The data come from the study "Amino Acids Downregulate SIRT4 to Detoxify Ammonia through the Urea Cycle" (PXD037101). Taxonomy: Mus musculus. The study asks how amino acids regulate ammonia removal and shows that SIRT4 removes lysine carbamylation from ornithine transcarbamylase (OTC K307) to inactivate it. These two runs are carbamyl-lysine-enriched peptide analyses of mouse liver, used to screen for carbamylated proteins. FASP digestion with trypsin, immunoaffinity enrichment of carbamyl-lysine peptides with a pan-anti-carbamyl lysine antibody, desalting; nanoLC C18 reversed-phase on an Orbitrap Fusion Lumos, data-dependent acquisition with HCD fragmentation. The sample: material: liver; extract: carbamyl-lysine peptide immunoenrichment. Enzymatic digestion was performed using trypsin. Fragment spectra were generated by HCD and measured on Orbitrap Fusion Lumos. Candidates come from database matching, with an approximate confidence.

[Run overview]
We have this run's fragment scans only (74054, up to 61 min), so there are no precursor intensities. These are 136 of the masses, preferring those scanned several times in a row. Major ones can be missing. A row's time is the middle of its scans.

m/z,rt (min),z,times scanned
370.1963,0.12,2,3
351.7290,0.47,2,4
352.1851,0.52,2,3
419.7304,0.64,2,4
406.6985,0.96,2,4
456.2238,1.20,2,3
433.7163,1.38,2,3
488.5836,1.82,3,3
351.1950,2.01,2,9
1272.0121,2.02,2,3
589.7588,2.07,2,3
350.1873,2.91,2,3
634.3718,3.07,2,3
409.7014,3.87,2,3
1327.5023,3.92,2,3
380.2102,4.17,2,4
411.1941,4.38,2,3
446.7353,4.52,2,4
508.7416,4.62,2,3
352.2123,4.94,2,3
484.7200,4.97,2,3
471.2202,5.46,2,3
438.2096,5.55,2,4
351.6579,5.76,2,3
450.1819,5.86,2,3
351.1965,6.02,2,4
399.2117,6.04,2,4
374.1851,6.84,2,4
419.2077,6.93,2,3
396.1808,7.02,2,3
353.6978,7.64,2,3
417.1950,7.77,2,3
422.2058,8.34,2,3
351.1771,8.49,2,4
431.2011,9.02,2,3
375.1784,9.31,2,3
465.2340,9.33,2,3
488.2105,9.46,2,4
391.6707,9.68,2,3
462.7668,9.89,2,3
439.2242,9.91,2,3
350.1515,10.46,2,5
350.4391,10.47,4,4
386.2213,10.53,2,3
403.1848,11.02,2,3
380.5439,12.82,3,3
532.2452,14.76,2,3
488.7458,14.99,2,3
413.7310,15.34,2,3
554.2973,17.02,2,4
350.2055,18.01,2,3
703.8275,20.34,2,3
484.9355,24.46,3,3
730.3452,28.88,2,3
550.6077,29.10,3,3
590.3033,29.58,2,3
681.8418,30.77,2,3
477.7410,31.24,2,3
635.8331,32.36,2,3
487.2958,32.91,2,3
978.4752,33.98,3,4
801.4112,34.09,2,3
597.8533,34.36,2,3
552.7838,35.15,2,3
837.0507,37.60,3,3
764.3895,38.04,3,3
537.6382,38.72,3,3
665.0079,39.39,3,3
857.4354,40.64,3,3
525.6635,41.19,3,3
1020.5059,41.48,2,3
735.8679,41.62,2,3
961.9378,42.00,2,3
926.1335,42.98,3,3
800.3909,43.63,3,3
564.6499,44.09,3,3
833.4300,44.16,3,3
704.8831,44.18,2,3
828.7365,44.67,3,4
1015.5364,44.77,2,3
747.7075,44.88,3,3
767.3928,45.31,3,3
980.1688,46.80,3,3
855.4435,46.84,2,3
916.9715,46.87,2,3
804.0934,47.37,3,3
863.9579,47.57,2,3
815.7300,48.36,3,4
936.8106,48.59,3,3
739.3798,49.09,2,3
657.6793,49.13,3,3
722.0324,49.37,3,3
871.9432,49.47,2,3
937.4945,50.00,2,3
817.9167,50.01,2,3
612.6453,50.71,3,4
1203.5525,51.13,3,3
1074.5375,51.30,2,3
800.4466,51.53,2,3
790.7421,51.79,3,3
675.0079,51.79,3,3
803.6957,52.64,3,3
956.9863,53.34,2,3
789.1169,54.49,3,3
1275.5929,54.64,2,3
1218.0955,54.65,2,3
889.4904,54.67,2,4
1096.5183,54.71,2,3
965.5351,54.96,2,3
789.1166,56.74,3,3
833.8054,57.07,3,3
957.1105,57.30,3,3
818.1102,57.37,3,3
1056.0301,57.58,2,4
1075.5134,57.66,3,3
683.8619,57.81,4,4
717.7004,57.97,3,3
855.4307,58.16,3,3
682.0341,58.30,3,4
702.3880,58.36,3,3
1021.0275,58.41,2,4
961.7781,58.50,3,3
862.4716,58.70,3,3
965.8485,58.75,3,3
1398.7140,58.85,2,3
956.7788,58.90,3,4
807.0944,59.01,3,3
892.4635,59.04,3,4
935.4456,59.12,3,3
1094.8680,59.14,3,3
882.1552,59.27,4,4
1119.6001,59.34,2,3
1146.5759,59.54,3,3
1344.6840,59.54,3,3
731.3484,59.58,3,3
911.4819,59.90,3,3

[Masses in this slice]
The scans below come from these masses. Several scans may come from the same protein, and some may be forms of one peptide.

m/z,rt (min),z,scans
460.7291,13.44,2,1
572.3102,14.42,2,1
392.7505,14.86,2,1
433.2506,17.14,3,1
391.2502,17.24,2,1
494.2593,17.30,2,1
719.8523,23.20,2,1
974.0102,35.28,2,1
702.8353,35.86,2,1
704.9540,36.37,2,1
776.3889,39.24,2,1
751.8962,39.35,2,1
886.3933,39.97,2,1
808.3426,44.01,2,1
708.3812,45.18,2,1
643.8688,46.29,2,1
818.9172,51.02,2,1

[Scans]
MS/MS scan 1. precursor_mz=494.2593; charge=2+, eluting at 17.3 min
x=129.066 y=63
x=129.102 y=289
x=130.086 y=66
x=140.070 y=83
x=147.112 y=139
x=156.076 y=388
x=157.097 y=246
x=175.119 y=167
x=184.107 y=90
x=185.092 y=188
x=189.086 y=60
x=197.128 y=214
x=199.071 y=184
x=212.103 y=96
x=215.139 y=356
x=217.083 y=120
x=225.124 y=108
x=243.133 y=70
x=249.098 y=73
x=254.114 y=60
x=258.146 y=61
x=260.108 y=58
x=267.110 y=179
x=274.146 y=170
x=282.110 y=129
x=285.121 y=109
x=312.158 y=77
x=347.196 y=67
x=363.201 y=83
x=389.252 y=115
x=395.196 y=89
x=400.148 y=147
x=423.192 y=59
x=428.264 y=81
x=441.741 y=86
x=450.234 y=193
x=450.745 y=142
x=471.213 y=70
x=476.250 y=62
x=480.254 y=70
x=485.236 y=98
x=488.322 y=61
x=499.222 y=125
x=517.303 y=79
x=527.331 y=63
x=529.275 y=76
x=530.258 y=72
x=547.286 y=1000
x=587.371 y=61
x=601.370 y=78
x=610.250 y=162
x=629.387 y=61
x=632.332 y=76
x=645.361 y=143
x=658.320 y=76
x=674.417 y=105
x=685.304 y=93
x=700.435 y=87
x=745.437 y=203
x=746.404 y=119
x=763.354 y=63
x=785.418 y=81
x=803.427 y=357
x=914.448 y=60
Rank 1: SPGTGAGLAEK
Probability: 0.99
Also possible: n/a
Source protein: Gap junction beta-1 protein (Gjb1, P28230)
Identified fragments:
- 129.10: y1-H2O
- 130.09: y1-NH3
- 147.11: y1
- 157.10: a2
- 185.09: b2
- 258.15: y2-H2O
- 347.20: y3
- 441.74: y10-H2O++
- 450.75: y10++
- 471.21: b6
- 517.30: y5
- 645.36: y7
- 746.40: y8
- 785.42: y9-H2O
- 803.43: y9

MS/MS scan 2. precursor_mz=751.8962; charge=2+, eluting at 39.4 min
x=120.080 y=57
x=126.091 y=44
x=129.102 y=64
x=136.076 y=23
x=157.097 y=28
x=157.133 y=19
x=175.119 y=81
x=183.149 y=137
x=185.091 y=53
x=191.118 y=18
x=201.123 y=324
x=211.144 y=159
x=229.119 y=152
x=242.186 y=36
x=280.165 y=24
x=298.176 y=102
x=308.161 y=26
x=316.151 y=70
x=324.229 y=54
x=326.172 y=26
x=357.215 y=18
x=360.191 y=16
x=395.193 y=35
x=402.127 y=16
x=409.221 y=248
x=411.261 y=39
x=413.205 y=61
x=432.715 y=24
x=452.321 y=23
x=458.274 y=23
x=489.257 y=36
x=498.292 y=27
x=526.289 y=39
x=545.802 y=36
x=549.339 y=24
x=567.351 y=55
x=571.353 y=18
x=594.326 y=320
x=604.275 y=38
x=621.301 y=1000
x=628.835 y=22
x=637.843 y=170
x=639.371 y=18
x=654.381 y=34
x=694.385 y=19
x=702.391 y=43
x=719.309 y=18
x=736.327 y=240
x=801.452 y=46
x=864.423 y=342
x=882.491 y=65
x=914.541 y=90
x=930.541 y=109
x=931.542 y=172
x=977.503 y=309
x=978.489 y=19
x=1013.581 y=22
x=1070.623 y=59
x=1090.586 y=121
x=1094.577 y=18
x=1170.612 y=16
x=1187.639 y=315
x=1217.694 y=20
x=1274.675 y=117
Rank 1: DISPLLKDPDSFR
Probability: 0.99
Also possible: n/a
Source protein: Adenine phosphoribosyltransferase (Aprt, P08030)
Identified fragments:
- 120.08: imm F
- 157.10: int. SP-CO
- 175.12: y1
- 183.15: int. PL-CO
- 185.09: int. SP
- 201.12: a2
- 211.14: int. PL
- 229.12: b2
- 242.19: int. LK
- 280.17: int. ISP-H2O
- 298.18: int. ISP
- 316.15: b3
- 324.23: int. PLL
- 357.22: int. LKD
- 395.19: b4-H2O
- 409.22: y3
- 411.26: int. ISPL
- 413.21: b4
- 432.72: y7++
- 452.32: int. PLLK
- 489.26: y8++
- 498.29: a5
- 526.29: b5
- 545.80: y9++
- 567.35: int. PLLKD
- 594.33: y10++
- 604.28: y5-NH3
- 621.30: y5
- 628.84: y11-H2O++
- 637.84: y11++
- 639.37: b6
- 694.39: y12++
- 719.31: y6-NH3
- 736.33: y6
- 864.42: y7
- 882.49: b8
- 977.50: y8
- 1090.59: y9
- 1094.58: b10
- 1170.61: y10-NH3
- 1187.64: y10
- 1274.68: y11

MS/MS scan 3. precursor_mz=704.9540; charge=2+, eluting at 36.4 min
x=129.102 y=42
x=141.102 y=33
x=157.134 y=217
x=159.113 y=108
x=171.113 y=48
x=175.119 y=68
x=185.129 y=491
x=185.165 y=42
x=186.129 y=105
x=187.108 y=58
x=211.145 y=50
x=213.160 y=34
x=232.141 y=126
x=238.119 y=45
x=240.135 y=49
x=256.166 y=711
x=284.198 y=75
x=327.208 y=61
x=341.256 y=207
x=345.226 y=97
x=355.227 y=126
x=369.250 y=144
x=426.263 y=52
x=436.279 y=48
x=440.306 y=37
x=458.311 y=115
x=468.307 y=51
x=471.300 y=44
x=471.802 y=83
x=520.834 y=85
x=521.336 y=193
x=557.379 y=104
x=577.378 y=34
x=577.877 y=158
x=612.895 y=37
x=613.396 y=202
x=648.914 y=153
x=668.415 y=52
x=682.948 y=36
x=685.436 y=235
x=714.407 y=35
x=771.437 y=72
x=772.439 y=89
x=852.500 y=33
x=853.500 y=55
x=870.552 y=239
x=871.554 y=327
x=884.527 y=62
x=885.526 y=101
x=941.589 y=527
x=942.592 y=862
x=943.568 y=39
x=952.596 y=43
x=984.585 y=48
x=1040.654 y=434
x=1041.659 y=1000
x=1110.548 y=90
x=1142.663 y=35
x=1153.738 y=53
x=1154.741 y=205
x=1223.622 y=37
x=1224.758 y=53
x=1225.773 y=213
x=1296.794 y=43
Rank 1: LAAIVAK(cam)QVLLGR
Probability: 0.90
Also possible: n/a
Source protein: Large ribosomal subunit protein uL13 (Rpl13a, P19253)
Identified fragments:
- 157.13: a2
- 171.11: int. VA
- 175.12: y1
- 185.13: b2
- 185.17: int. IV-CO
- 213.16: int. IV
- 232.14: y2
- 256.17: b3
- 284.20: int. AIV
- 341.26: a4
- 345.23: y3
- 369.25: b4
- 458.31: y4
- 471.30: y8++
- 520.83: y9++
- 557.38: y5
- 577.38: y10++
- 612.90: y11++
- 668.42: y6-NH3
- 685.44: y6
- 870.55: y7
- 941.59: y8
- 1040.65: y9
- 1153.74: y10

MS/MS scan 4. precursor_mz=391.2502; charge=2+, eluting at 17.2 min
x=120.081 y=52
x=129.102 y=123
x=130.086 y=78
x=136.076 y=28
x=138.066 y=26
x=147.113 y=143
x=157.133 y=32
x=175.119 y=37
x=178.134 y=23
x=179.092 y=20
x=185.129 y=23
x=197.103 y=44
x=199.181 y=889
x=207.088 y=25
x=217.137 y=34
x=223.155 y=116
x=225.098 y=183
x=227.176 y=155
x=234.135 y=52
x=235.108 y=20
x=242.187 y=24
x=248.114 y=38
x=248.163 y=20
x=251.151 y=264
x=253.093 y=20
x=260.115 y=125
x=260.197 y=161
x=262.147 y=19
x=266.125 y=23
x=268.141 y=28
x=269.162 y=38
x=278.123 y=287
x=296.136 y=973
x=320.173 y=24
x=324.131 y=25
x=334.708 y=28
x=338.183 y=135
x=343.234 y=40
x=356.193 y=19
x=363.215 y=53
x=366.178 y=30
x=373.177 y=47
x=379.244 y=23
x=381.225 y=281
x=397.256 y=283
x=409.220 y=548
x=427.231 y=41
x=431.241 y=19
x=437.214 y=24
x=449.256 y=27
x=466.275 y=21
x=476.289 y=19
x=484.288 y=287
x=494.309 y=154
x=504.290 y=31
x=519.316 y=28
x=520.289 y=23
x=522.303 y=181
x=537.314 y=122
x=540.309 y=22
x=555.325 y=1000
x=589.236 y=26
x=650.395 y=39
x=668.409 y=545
Rank 1: LLASHLK
Probability: 0.99
Also possible: n/a
Source protein: Adenine phosphoribosyltransferase (Aprt, P08030)
Identified fragments:
- 129.10: y1-H2O
- 130.09: y1-NH3
- 147.11: y1
- 157.13: int. LA-CO
- 185.13: int. LA
- 197.10: int. SH-CO
- 199.18: a2
- 207.09: int. SH-H2O
- 223.16: int. HL-CO
- 225.10: int. SH
- 227.18: b2
- 234.14: y4-NH3++
- 242.19: y2-H2O
- 251.15: int. HL
- 260.20: y2
- 269.16: y5-H2O++
- 278.12: int. ASH-H2O
- 296.14: int. ASH
- 320.17: int. SHL-H2O
- 334.71: y6++
- 338.18: int. SHL
- 379.24: y3-H2O
- 397.26: y3
- 409.22: int. LASH
- 466.28: y4-H2O
- 484.29: y4
- 494.31: a5
- 504.29: b5-H2O
- 522.30: b5
- 537.31: y5-H2O
- 555.33: y5
- 650.40: y6-H2O
- 668.41: y6

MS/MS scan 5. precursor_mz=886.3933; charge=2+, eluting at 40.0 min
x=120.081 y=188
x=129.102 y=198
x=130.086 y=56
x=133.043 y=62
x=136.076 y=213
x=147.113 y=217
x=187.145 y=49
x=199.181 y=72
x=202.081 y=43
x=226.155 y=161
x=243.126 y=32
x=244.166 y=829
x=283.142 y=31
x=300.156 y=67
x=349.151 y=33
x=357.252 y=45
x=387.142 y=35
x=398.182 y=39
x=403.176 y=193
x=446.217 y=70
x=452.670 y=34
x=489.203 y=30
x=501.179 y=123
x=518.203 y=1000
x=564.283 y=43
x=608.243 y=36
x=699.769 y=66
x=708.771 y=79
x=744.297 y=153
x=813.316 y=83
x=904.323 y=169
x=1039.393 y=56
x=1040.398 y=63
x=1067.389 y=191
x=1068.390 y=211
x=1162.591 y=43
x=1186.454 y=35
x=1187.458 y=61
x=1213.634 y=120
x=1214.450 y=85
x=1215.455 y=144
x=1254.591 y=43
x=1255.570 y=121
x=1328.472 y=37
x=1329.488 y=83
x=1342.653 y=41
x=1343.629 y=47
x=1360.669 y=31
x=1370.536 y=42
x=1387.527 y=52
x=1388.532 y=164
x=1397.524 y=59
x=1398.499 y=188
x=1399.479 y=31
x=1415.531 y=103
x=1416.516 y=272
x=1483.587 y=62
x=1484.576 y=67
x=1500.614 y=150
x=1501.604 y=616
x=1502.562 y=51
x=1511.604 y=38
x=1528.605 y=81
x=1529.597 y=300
Rank 1: RMDDPEC(cam)YFNSLPK
Probability: 0.99
Also possible: n/a
Source protein: Kynurenine--oxoglutarate transaminase 3 (Kyat3, Q71RI9)
Identified fragments:
- 120.08: imm F
- 129.10: y1-H2O
- 130.09: y1-NH3
- 133.04: imm C(cam)
- 136.08: imm Y
- 147.11: y1
- 202.08: int. NS
- 226.16: y2-H2O
- 244.17: y2
- 349.15: int. FNS
- 357.25: y3
- 403.18: b3
- 452.67: b7++
- 501.18: b4-NH3
- 518.20: b4
- 744.30: b6
- 904.32: b7
- 1039.39: a8
- 1040.40: a8 13C
- 1067.39: b8
- 1068.39: b8 13C
- 1214.45: b9
- 1254.59: y10
- 1397.52: b11-H2O
- 1398.50: b11-NH3
- 1415.53: b11
- 1500.61: a12
- 1511.60: b12-NH3
- 1528.61: b12

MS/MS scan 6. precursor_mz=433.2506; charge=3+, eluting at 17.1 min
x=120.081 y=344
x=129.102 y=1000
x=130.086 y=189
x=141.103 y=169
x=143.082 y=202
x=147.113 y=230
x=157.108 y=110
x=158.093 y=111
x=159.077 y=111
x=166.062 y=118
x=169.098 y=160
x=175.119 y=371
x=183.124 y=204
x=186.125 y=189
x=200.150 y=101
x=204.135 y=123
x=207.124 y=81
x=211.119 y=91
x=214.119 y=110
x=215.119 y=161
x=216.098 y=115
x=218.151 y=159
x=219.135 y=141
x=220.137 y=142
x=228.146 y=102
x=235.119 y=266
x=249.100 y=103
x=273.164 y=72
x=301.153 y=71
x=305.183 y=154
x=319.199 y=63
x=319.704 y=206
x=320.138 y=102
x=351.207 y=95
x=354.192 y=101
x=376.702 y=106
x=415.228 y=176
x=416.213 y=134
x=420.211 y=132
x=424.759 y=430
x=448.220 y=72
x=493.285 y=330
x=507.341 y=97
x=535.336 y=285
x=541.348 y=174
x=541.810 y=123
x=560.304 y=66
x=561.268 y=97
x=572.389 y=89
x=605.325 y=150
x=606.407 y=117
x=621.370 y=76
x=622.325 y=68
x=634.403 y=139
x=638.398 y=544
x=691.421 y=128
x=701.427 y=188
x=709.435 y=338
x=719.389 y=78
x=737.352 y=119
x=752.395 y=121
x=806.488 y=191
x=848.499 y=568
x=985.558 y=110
Rank 1: SKPHFEK(cam)LVR
Probability: 0.70
Also possible: n/a
Source protein: Kynurenine--oxoglutarate transaminase 3 (Kyat3, Q71RI9), if the peptide is right
Identified fragments:
- 120.08: imm F
- 157.11: y1-H2O
- 158.09: y1-NH3
- 175.12: y1
- 493.29: y7++
- 541.81: y8++
- 572.39: y4
- 701.43: y5
- 848.50: y6
- 985.56: y7

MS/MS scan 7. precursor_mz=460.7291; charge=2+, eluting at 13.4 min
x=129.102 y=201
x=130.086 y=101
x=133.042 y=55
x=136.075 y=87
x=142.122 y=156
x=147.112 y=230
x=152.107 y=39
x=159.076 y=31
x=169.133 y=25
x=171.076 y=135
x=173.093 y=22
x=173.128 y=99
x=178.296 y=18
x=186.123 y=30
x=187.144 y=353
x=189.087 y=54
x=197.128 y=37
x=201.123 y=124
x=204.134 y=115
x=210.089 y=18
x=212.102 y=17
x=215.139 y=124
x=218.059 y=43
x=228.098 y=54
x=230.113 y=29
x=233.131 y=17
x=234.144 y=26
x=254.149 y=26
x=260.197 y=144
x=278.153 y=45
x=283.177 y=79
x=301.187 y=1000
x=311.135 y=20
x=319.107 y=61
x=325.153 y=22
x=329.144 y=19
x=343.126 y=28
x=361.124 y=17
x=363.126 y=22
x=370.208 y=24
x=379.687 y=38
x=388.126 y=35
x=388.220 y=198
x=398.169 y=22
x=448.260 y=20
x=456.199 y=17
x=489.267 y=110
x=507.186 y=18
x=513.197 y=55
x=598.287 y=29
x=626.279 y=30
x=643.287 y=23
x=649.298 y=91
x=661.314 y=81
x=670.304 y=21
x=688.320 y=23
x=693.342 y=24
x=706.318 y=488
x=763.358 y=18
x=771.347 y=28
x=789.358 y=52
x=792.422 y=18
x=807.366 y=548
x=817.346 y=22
Rank 1: ITGC(cam)TSPGK
Probability: 0.99
Also possible: n/a
Source protein: T-complex protein 1 subunit delta (Cct4, P80315)
Identified fragments:
- 129.10: y1-H2O
- 130.09: y1-NH3
- 133.04: imm C(cam)
- 147.11: y1
- 159.08: int. TG
- 171.08: int. TS-H2O
- 186.12: y2-H2O
- 187.14: a2
- 189.09: int. TS
- 197.13: b2-H2O
- 204.13: y2
- 215.14: b2
- 218.06: int. GC(cam)
- 254.15: b3-H2O
- 283.18: y3-H2O
- 301.19: y3
- 319.11: int. TGC(cam)
- 325.15: y6++
- 370.21: y4-H2O
- 388.22: y4
- 489.27: y5
- 649.30: y6
- 706.32: y7
- 789.36: y8-H2O
- 807.37: y8

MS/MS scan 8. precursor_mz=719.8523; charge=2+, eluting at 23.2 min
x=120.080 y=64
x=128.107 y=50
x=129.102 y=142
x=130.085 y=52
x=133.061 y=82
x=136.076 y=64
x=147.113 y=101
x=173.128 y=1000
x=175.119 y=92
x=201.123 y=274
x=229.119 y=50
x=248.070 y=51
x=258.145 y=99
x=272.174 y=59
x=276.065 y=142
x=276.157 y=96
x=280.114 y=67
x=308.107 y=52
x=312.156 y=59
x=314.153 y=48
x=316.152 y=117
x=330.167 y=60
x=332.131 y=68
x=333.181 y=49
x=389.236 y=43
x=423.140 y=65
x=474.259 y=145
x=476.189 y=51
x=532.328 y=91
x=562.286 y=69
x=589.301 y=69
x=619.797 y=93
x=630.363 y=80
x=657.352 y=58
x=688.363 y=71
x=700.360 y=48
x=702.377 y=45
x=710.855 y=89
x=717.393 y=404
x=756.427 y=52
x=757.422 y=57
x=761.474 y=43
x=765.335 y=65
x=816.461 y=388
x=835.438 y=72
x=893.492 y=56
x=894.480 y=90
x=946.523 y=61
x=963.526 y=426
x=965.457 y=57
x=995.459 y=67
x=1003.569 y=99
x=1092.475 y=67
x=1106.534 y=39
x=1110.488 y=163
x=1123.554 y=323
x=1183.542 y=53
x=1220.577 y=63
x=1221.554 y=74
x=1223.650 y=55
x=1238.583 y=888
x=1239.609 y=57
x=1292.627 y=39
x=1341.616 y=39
Rank 1: TVDC(cam)FVSRPTEK
Probability: 0.99
Also possible: n/a
Source protein: Gap junction beta-1 protein (Gjb1, P28230) (or a close relative)
Identified fragments:
- 120.08: imm F
- 129.10: y1-H2O
- 130.09: y1-NH3
- 147.11: y1
- 173.13: a2
- 201.12: b2
- 248.07: int. DC(cam)-CO
- 258.15: y2-H2O
- 276.07: int. DC(cam)
- 276.16: y2
- 280.11: int. C(cam)F-CO
- 308.11: int. C(cam)F
- 316.15: b3
- 474.26: y4
- 476.19: b4
- 562.29: y9++
- 619.80: y10++
- 630.36: y5
- 700.36: y6-NH3
- 710.86: precursor-H2O++
- 717.39: y6
- 816.46: y7
- 963.53: y8
- 965.46: b8
- 1106.53: y9-NH3
- 1123.55: y9
- 1220.58: y10-H2O
- 1221.55: y10-NH3
- 1238.58: y10

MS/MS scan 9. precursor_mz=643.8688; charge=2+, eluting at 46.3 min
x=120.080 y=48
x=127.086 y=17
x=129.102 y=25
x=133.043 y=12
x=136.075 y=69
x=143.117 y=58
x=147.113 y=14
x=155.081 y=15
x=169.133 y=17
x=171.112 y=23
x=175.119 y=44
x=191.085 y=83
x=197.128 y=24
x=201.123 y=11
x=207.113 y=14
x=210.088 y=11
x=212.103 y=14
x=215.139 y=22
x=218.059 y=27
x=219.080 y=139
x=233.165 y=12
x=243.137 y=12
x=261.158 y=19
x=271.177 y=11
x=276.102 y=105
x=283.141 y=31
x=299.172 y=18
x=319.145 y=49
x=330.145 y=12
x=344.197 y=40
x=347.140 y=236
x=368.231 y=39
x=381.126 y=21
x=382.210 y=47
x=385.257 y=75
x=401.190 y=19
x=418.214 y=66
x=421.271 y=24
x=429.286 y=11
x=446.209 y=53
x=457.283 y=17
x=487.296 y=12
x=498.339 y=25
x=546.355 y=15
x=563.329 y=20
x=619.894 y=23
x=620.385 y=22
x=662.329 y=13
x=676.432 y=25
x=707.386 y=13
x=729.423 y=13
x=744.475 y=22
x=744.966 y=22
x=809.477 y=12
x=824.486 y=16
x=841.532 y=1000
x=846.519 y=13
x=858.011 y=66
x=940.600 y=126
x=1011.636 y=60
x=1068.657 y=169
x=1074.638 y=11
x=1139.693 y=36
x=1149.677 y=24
Rank 1: M(ox)AGAVPVFIPLR
Probability: 0.99
Also possible: n/a
Source protein: Kynurenine--oxoglutarate transaminase 3 (Kyat3, Q71RI9)
Identified fragments:
- 120.08: imm F
- 143.12: int. AV-CO
- 155.08: b2-CH4SO
- 169.13: int. VP-CO
- 171.11: int. AV
- 175.12: y1
- 191.09: a2
- 197.13: int. VP
- 212.10: b3-CH4SO
- 219.08: b2
- 271.18: y2-NH3
- 276.10: b3
- 283.14: b4-CH4SO
- 299.17: int. AGAV
- 319.15: a4
- 344.20: int. PVF
- 347.14: b4
- 368.23: y3-NH3
- 382.21: b5-CH4SO
- 385.26: y3
- 418.21: a5
- 421.27: y7++
- 446.21: b5
- 457.28: int. PVFI
- 498.34: y4
- 744.48: y6
- 841.53: y7
- 940.60: y8
- 1011.64: y9
- 1068.66: y10
- 1139.69: y11

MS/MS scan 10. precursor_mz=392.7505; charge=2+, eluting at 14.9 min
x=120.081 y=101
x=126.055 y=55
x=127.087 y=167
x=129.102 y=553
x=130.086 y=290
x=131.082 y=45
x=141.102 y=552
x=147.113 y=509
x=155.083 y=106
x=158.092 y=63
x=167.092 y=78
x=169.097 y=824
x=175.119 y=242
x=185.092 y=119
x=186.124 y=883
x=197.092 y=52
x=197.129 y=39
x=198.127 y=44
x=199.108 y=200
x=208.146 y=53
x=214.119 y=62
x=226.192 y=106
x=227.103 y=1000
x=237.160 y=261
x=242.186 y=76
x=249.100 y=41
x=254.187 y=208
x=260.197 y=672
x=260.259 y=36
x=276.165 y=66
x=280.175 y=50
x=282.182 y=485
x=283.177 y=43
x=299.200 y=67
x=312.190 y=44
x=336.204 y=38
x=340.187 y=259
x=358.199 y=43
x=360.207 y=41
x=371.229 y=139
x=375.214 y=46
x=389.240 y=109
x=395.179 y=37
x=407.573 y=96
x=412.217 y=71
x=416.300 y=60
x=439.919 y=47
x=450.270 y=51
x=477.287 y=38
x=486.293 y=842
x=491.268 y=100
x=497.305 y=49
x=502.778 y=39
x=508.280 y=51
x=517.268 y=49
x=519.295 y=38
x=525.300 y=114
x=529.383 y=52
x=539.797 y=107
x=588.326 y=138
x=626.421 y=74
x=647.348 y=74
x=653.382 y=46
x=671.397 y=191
Rank 1: KGLPEIK
Probability: 0.40
Also possible: KGLPELK (confidence 0.40)
The sequence fits with Ile and with Leu.
Source protein: Sperm-associated microtubule inner protein 10 (Spmip10, Q9D9I1) (or a close relative), if the peptide is right
Identified fragments, assuming the first:
- 129.10: y1-H2O
- 130.09: y1-NH3
- 147.11: y1
- 169.10: b2-NH3
- 186.12: b2
- 199.11: int. PE-CO
- 227.10: int. PE
- 242.19: y2-H2O
- 260.20: y2
- 282.18: b3-NH3
- 340.19: int. LPE
- 371.23: y3-H2O
- 389.24: y3
- 486.29: y4
- 497.31: a5
- 508.28: b5-NH3
- 525.30: b5

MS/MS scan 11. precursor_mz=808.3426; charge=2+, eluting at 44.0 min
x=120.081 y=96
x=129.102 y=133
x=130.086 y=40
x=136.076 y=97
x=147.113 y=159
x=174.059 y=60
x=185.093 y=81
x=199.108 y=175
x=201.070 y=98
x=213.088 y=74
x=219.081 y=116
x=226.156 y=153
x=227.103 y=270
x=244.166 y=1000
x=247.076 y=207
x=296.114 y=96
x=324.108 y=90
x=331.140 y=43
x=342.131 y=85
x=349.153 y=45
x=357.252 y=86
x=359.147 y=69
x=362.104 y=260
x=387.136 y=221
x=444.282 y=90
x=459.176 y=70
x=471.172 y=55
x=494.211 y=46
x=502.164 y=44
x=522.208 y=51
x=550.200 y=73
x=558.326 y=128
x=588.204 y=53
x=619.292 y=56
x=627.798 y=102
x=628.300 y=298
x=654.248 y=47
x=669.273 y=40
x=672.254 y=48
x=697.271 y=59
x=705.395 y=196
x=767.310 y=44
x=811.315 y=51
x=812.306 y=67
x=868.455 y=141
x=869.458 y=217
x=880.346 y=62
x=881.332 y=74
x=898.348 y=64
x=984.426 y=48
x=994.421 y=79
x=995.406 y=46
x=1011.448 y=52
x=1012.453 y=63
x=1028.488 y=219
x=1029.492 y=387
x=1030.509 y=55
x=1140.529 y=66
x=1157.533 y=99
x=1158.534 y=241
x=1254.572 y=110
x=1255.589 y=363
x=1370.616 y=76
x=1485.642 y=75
Against scan 5, the neutral mass is about 156.10 Da lighter. The peaks in common include that scan's y1, y2, y3 and y10. Moved by the same mass: that scan's b3 to 247.08 (b2 here), b4 to 362.10 (b3 here), b6 to 588.20 (b5 here).
Rank 1: MDDPEC(cam)YFNSLPK
Probability: 0.99
Also possible: n/a
Source protein: Kynurenine--oxoglutarate transaminase 3 (Kyat3, Q71RI9)
Identified fragments:
- 120.08: imm F
- 129.10: y1-H2O
- 130.09: y1-NH3
- 136.08: imm Y
- 147.11: y1
- 185.09: int. DP-CO
- 199.11: int. PE-CO
- 213.09: int. DP
- 219.08: a2
- 226.16: y2-H2O
- 227.10: int. PE
- 244.17: y2
- 247.08: b2
- 331.14: int. FNS-H2O
- 342.13: int. DPE
- 349.15: int. FNS
- 357.25: y3
- 362.10: b3
- 387.14: int. PEC(cam)
- 444.28: y4
- 471.17: int. C(cam)YF
- 502.16: int. DPEC(cam)
- 550.20: int. PEC(cam)Y
- 558.33: y5
- 588.20: b5
- 619.29: y10-NH3++
- 627.80: y10++
- 697.27: int. PEC(cam)YF
- 705.40: y6
- 811.32: int. PEC(cam)YFN
- 868.46: y7
- 1011.45: y8-NH3
- 1012.45: y8-NH3 13C
- 1028.49: y8
- 1157.53: y9
- 1254.57: y10

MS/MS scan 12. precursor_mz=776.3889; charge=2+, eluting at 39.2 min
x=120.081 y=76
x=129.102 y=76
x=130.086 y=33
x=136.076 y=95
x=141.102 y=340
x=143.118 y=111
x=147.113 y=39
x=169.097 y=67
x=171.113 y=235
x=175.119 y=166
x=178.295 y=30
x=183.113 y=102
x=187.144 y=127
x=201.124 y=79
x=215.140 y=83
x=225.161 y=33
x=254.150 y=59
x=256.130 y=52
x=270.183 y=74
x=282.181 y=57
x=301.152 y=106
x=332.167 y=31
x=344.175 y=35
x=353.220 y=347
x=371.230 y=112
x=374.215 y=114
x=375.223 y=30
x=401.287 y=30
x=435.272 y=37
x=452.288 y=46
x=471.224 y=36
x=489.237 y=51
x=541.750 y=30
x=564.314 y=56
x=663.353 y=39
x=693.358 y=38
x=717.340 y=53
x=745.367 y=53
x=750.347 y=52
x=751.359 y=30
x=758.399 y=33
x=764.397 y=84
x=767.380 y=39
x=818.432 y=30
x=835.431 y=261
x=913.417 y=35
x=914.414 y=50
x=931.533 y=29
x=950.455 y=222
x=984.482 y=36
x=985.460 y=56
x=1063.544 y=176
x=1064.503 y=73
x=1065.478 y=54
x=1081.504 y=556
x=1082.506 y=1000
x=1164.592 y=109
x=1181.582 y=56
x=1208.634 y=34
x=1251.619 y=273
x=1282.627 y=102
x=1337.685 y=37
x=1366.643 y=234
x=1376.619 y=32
Rank 1: K(cam)DSTLDAAEEIFR
Probability: 0.75
Also possible: (cam)-KDSTLDAAEEIFR (confidence 0.10)
Positional isomers that this scan does not fully resolve.
Source protein: Kynurenine--oxoglutarate transaminase 3 (Kyat3, Q71RI9)
Identified fragments, assuming the first:
- 120.08: imm F
- 175.12: y1
- 301.15: b2
- 435.27: y3
- 471.22: b4-H2O
- 489.24: b4
- 564.31: y4
- 693.36: y5
- 717.34: b6
- 764.40: y6
- 767.38: precursor-H2O++
- 835.43: y7
- 950.46: y8
- 1063.54: y9
- 1164.59: y10
- 1251.62: y11
- 1366.64: y12

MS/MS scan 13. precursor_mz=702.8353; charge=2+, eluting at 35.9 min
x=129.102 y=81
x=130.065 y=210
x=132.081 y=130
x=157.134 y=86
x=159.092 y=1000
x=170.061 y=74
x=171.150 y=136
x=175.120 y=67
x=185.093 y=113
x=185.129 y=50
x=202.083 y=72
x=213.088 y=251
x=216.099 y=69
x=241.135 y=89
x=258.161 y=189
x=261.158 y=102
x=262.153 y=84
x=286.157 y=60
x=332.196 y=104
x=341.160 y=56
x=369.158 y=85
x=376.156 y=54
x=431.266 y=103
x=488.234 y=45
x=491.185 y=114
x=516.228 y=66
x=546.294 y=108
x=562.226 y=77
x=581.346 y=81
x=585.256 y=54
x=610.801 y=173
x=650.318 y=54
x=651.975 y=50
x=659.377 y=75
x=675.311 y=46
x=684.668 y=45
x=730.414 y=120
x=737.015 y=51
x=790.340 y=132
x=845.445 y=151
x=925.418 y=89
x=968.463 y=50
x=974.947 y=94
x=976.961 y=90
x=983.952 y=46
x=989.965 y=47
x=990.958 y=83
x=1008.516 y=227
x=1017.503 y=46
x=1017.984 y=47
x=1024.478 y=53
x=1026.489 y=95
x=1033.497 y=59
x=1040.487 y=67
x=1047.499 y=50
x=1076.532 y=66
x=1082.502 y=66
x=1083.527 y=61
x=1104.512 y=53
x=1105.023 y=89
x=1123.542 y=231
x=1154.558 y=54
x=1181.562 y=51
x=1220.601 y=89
Rank 1: GSRGSAGSDGFPGPR
Probability: 0.60
Also possible: n/a
Source protein: Type IV collagen alpha 6 chain (Col4a6, Q9ESQ1), if the peptide is right
Identified fragments:
- 175.12: y1
- 341.16: b4-NH3
- 1047.50: y11
- 1104.51: y12

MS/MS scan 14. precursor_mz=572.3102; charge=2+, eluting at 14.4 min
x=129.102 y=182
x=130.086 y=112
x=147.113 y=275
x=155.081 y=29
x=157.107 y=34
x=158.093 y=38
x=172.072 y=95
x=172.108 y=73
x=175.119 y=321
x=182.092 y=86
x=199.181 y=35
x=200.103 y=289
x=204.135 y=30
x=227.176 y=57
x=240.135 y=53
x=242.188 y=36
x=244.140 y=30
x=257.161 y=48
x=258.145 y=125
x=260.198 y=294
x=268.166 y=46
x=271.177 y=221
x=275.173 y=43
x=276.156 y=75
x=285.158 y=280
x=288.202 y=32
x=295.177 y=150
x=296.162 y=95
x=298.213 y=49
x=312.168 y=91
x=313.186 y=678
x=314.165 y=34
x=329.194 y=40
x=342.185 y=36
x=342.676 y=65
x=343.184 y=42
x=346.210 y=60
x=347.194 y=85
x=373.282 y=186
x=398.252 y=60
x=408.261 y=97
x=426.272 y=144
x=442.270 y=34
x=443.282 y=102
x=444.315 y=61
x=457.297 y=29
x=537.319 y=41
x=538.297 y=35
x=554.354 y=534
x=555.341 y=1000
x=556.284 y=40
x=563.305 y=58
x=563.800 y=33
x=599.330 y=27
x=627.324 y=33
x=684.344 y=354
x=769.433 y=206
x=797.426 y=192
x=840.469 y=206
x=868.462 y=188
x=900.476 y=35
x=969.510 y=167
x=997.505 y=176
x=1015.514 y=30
Compared with scan 1, the neutral mass is about 156.10 Da heavier. Shared peaks include scan 1's y1 and y3. Shifted by that mass: that scan's b6 to 627.32 (b7 here).
Rank 1: RSPGTGAGLAEK
Probability: 0.99
Also possible: n/a
Source protein: Gap junction beta-1 protein (Gjb1, P28230)
Identified fragments:
- 129.10: y1-H2O
- 130.09: y1-NH3
- 147.11: y1
- 244.14: b2
- 258.15: y2-H2O
- 276.16: y2
- 313.19: int. AGLA
- 314.17: b7++
- 342.68: b8++
- 347.19: y3
- 442.27: y4-H2O
- 556.28: b6
- 563.31: precursor-H2O++
- 563.80: precursor-NH3++
- 599.33: a7
- 627.32: b7
- 684.34: b8
- 769.43: a9
- 797.43: b9
- 840.47: a10
- 868.46: b10
- 900.48: y10
- 969.51: y11-H2O
- 997.51: b11

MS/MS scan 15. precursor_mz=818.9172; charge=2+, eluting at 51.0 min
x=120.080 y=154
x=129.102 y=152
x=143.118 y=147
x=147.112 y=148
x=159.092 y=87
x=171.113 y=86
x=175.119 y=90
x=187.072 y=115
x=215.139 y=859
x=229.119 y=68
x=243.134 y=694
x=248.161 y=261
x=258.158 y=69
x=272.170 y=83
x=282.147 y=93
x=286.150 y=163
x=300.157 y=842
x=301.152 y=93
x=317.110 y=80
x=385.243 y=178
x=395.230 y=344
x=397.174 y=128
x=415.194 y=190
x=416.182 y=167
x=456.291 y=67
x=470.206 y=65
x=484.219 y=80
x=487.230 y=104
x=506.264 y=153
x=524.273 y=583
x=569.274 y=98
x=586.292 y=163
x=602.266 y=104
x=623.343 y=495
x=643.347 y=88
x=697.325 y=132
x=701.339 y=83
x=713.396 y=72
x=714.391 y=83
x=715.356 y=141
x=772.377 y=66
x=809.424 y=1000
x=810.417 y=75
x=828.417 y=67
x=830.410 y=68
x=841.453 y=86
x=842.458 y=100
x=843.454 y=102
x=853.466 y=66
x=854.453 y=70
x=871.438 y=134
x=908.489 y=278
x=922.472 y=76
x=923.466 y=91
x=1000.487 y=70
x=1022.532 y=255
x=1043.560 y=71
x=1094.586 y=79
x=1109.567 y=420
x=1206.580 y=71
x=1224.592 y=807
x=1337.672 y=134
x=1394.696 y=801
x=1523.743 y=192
Rank 1: IEGLDSNVWVEFTK
Probability: 0.99
Also possible: n/a
Source protein: Kynurenine--oxoglutarate transaminase 3 (Kyat3, Q71RI9)
Identified fragments:
- 120.08: imm F
- 129.10: y1-H2O
- 143.12: int. GL-CO
- 147.11: y1
- 159.09: imm W
- 171.11: int. GL
- 187.07: int. EG
- 215.14: a2
- 229.12: int. LD
- 243.13: b2
- 248.16: y2
- 282.15: b3-H2O
- 300.16: b3
- 301.15: int. SNV
- 317.11: int. DSN
- 395.23: y3
- 416.18: int. DSNV
- 487.23: int. SNVW
- 506.26: y4-H2O
- 524.27: y4
- 623.34: y5
- 809.42: y6
- 828.42: b8
- 908.49: y7
- 1022.53: y8
- 1109.57: y9
- 1206.58: y10-H2O
- 1224.59: y10
- 1337.67: y11
- 1394.70: y12
- 1523.74: y13

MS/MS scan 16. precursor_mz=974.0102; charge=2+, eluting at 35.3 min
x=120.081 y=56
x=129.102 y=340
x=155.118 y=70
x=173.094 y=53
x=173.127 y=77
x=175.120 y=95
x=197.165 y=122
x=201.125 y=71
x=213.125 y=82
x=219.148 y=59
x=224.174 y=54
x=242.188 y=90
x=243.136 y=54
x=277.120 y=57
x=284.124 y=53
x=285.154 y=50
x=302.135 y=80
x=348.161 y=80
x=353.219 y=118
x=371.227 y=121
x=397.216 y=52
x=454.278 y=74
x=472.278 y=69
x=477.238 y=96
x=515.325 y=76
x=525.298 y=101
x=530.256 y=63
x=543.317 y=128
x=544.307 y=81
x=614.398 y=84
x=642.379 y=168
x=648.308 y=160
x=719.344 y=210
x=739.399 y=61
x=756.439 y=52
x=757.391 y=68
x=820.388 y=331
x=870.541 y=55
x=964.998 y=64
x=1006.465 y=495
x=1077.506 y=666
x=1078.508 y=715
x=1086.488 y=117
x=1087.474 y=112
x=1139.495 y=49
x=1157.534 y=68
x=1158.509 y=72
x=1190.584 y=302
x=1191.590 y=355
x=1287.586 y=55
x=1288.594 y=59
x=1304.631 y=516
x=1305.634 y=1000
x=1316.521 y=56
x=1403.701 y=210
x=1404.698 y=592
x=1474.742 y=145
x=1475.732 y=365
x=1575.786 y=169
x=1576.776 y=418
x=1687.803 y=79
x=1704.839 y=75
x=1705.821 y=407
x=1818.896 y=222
Rank 1: not identified

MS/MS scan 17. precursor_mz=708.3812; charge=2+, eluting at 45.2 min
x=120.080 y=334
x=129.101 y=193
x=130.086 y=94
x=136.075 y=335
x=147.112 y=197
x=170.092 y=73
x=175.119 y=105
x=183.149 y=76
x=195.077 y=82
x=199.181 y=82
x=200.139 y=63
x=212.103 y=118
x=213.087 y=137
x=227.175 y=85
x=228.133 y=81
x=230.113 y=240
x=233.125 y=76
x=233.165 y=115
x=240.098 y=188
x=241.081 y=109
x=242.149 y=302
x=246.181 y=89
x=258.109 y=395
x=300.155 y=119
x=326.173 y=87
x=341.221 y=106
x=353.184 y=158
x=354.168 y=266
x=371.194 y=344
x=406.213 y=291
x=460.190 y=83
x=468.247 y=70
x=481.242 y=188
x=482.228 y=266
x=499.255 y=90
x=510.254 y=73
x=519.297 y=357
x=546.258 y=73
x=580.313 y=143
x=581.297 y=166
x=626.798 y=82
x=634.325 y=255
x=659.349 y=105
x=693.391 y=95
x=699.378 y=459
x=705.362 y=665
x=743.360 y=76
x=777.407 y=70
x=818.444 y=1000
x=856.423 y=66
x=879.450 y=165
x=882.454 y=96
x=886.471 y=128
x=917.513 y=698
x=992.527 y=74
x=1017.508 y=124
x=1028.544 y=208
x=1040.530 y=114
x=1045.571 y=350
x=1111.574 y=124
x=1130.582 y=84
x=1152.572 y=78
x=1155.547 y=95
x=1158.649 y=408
Rank 1: QELQVIADLC(cam)VK
Probability: 0.99
Also possible: n/a
Source protein: Kynurenine--oxoglutarate transaminase 3 (Kyat3, Q71RI9)
Identified fragments:
- 129.10: y1-H2O
- 130.09: y1-NH3
- 147.11: y1
- 200.14: int. QV-CO
- 228.13: int. QV
- 230.11: a2
- 240.10: b2-H2O
- 241.08: b2-NH3
- 242.15: int. LQ
- 246.18: y2
- 258.11: b2
- 300.16: int. IAD
- 341.22: int. LQV
- 353.18: y6++
- 354.17: b3-NH3
- 371.19: b3
- 406.21: y3
- 460.19: int. ADLC(cam)
- 481.24: b4-H2O
- 482.23: b4-NH3
- 499.26: b4
- 519.30: y4
- 580.31: b5-H2O
- 581.30: b5-NH3
- 634.33: y5
- 693.39: b6-H2O
- 699.38: precursor-H2O++
- 705.36: y6
- 818.44: y7
- 879.45: b8-H2O
- 917.51: y8
- 1028.54: y9-NH3
- 1045.57: y9
- 1152.57: b10-H2O
- 1158.65: y10

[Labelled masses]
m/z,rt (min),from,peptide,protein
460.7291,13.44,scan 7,ITGC(cam)TSPGK,Cct4
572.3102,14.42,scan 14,RSPGTGAGLAEK,Gjb1
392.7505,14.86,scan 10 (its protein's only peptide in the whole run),KGLPEIK (only a guess),"Spmip10 (or a close relative), if the peptide is right (rests on one peptide)"
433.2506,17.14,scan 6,SKPHFEK(cam)LVR (uncertain),"Kyat3, if the peptide is right"
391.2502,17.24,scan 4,LLASHLK,Aprt
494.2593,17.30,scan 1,SPGTGAGLAEK,Gjb1
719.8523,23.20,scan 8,TVDC(cam)FVSRPTEK,Gjb1 (or a close relative)
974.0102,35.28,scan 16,unknown,-
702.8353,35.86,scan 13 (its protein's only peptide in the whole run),GSRGSAGSDGFPGPR (uncertain),"Col4a6, if the peptide is right (rests on one peptide)"
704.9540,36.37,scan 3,LAAIVAK(cam)QVLLGR,Rpl13a
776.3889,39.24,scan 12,K(cam)DSTLDAAEEIFR (site uncertain),Kyat3
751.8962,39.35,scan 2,DISPLLKDPDSFR,Aprt
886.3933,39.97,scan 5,RMDDPEC(cam)YFNSLPK,Kyat3
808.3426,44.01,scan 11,MDDPEC(cam)YFNSLPK,Kyat3
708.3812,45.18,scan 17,QELQVIADLC(cam)VK,Kyat3
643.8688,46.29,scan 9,M(ox)AGAVPVFIPLR,Kyat3
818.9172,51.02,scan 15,IEGLDSNVWVEFTK,Kyat3

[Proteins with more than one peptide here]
- Scans 1, 8 and 14: 3 peptides of Gap junction beta-1 protein (Gjb1, P28230). These scans cover residues 176-187 and 265-276 of its 283 residues. 1 of the peptides could also come from a close relative.
- Scans 2 and 4: 2 peptides of Adenine phosphoribosyltransferase (Aprt, P08030). These scans cover residues 28-40 and 45-51 of its 180 residues.
- Scans 5, 9, 11, 12, 15 and 17: 6 peptides of Kynurenine--oxoglutarate transaminase 3 (Kyat3, Q71RI9). These scans cover residues 46-59, 169-180, 228-239, 332-345 and 436-448 of its 455 residues. Scan 6 may belong here too.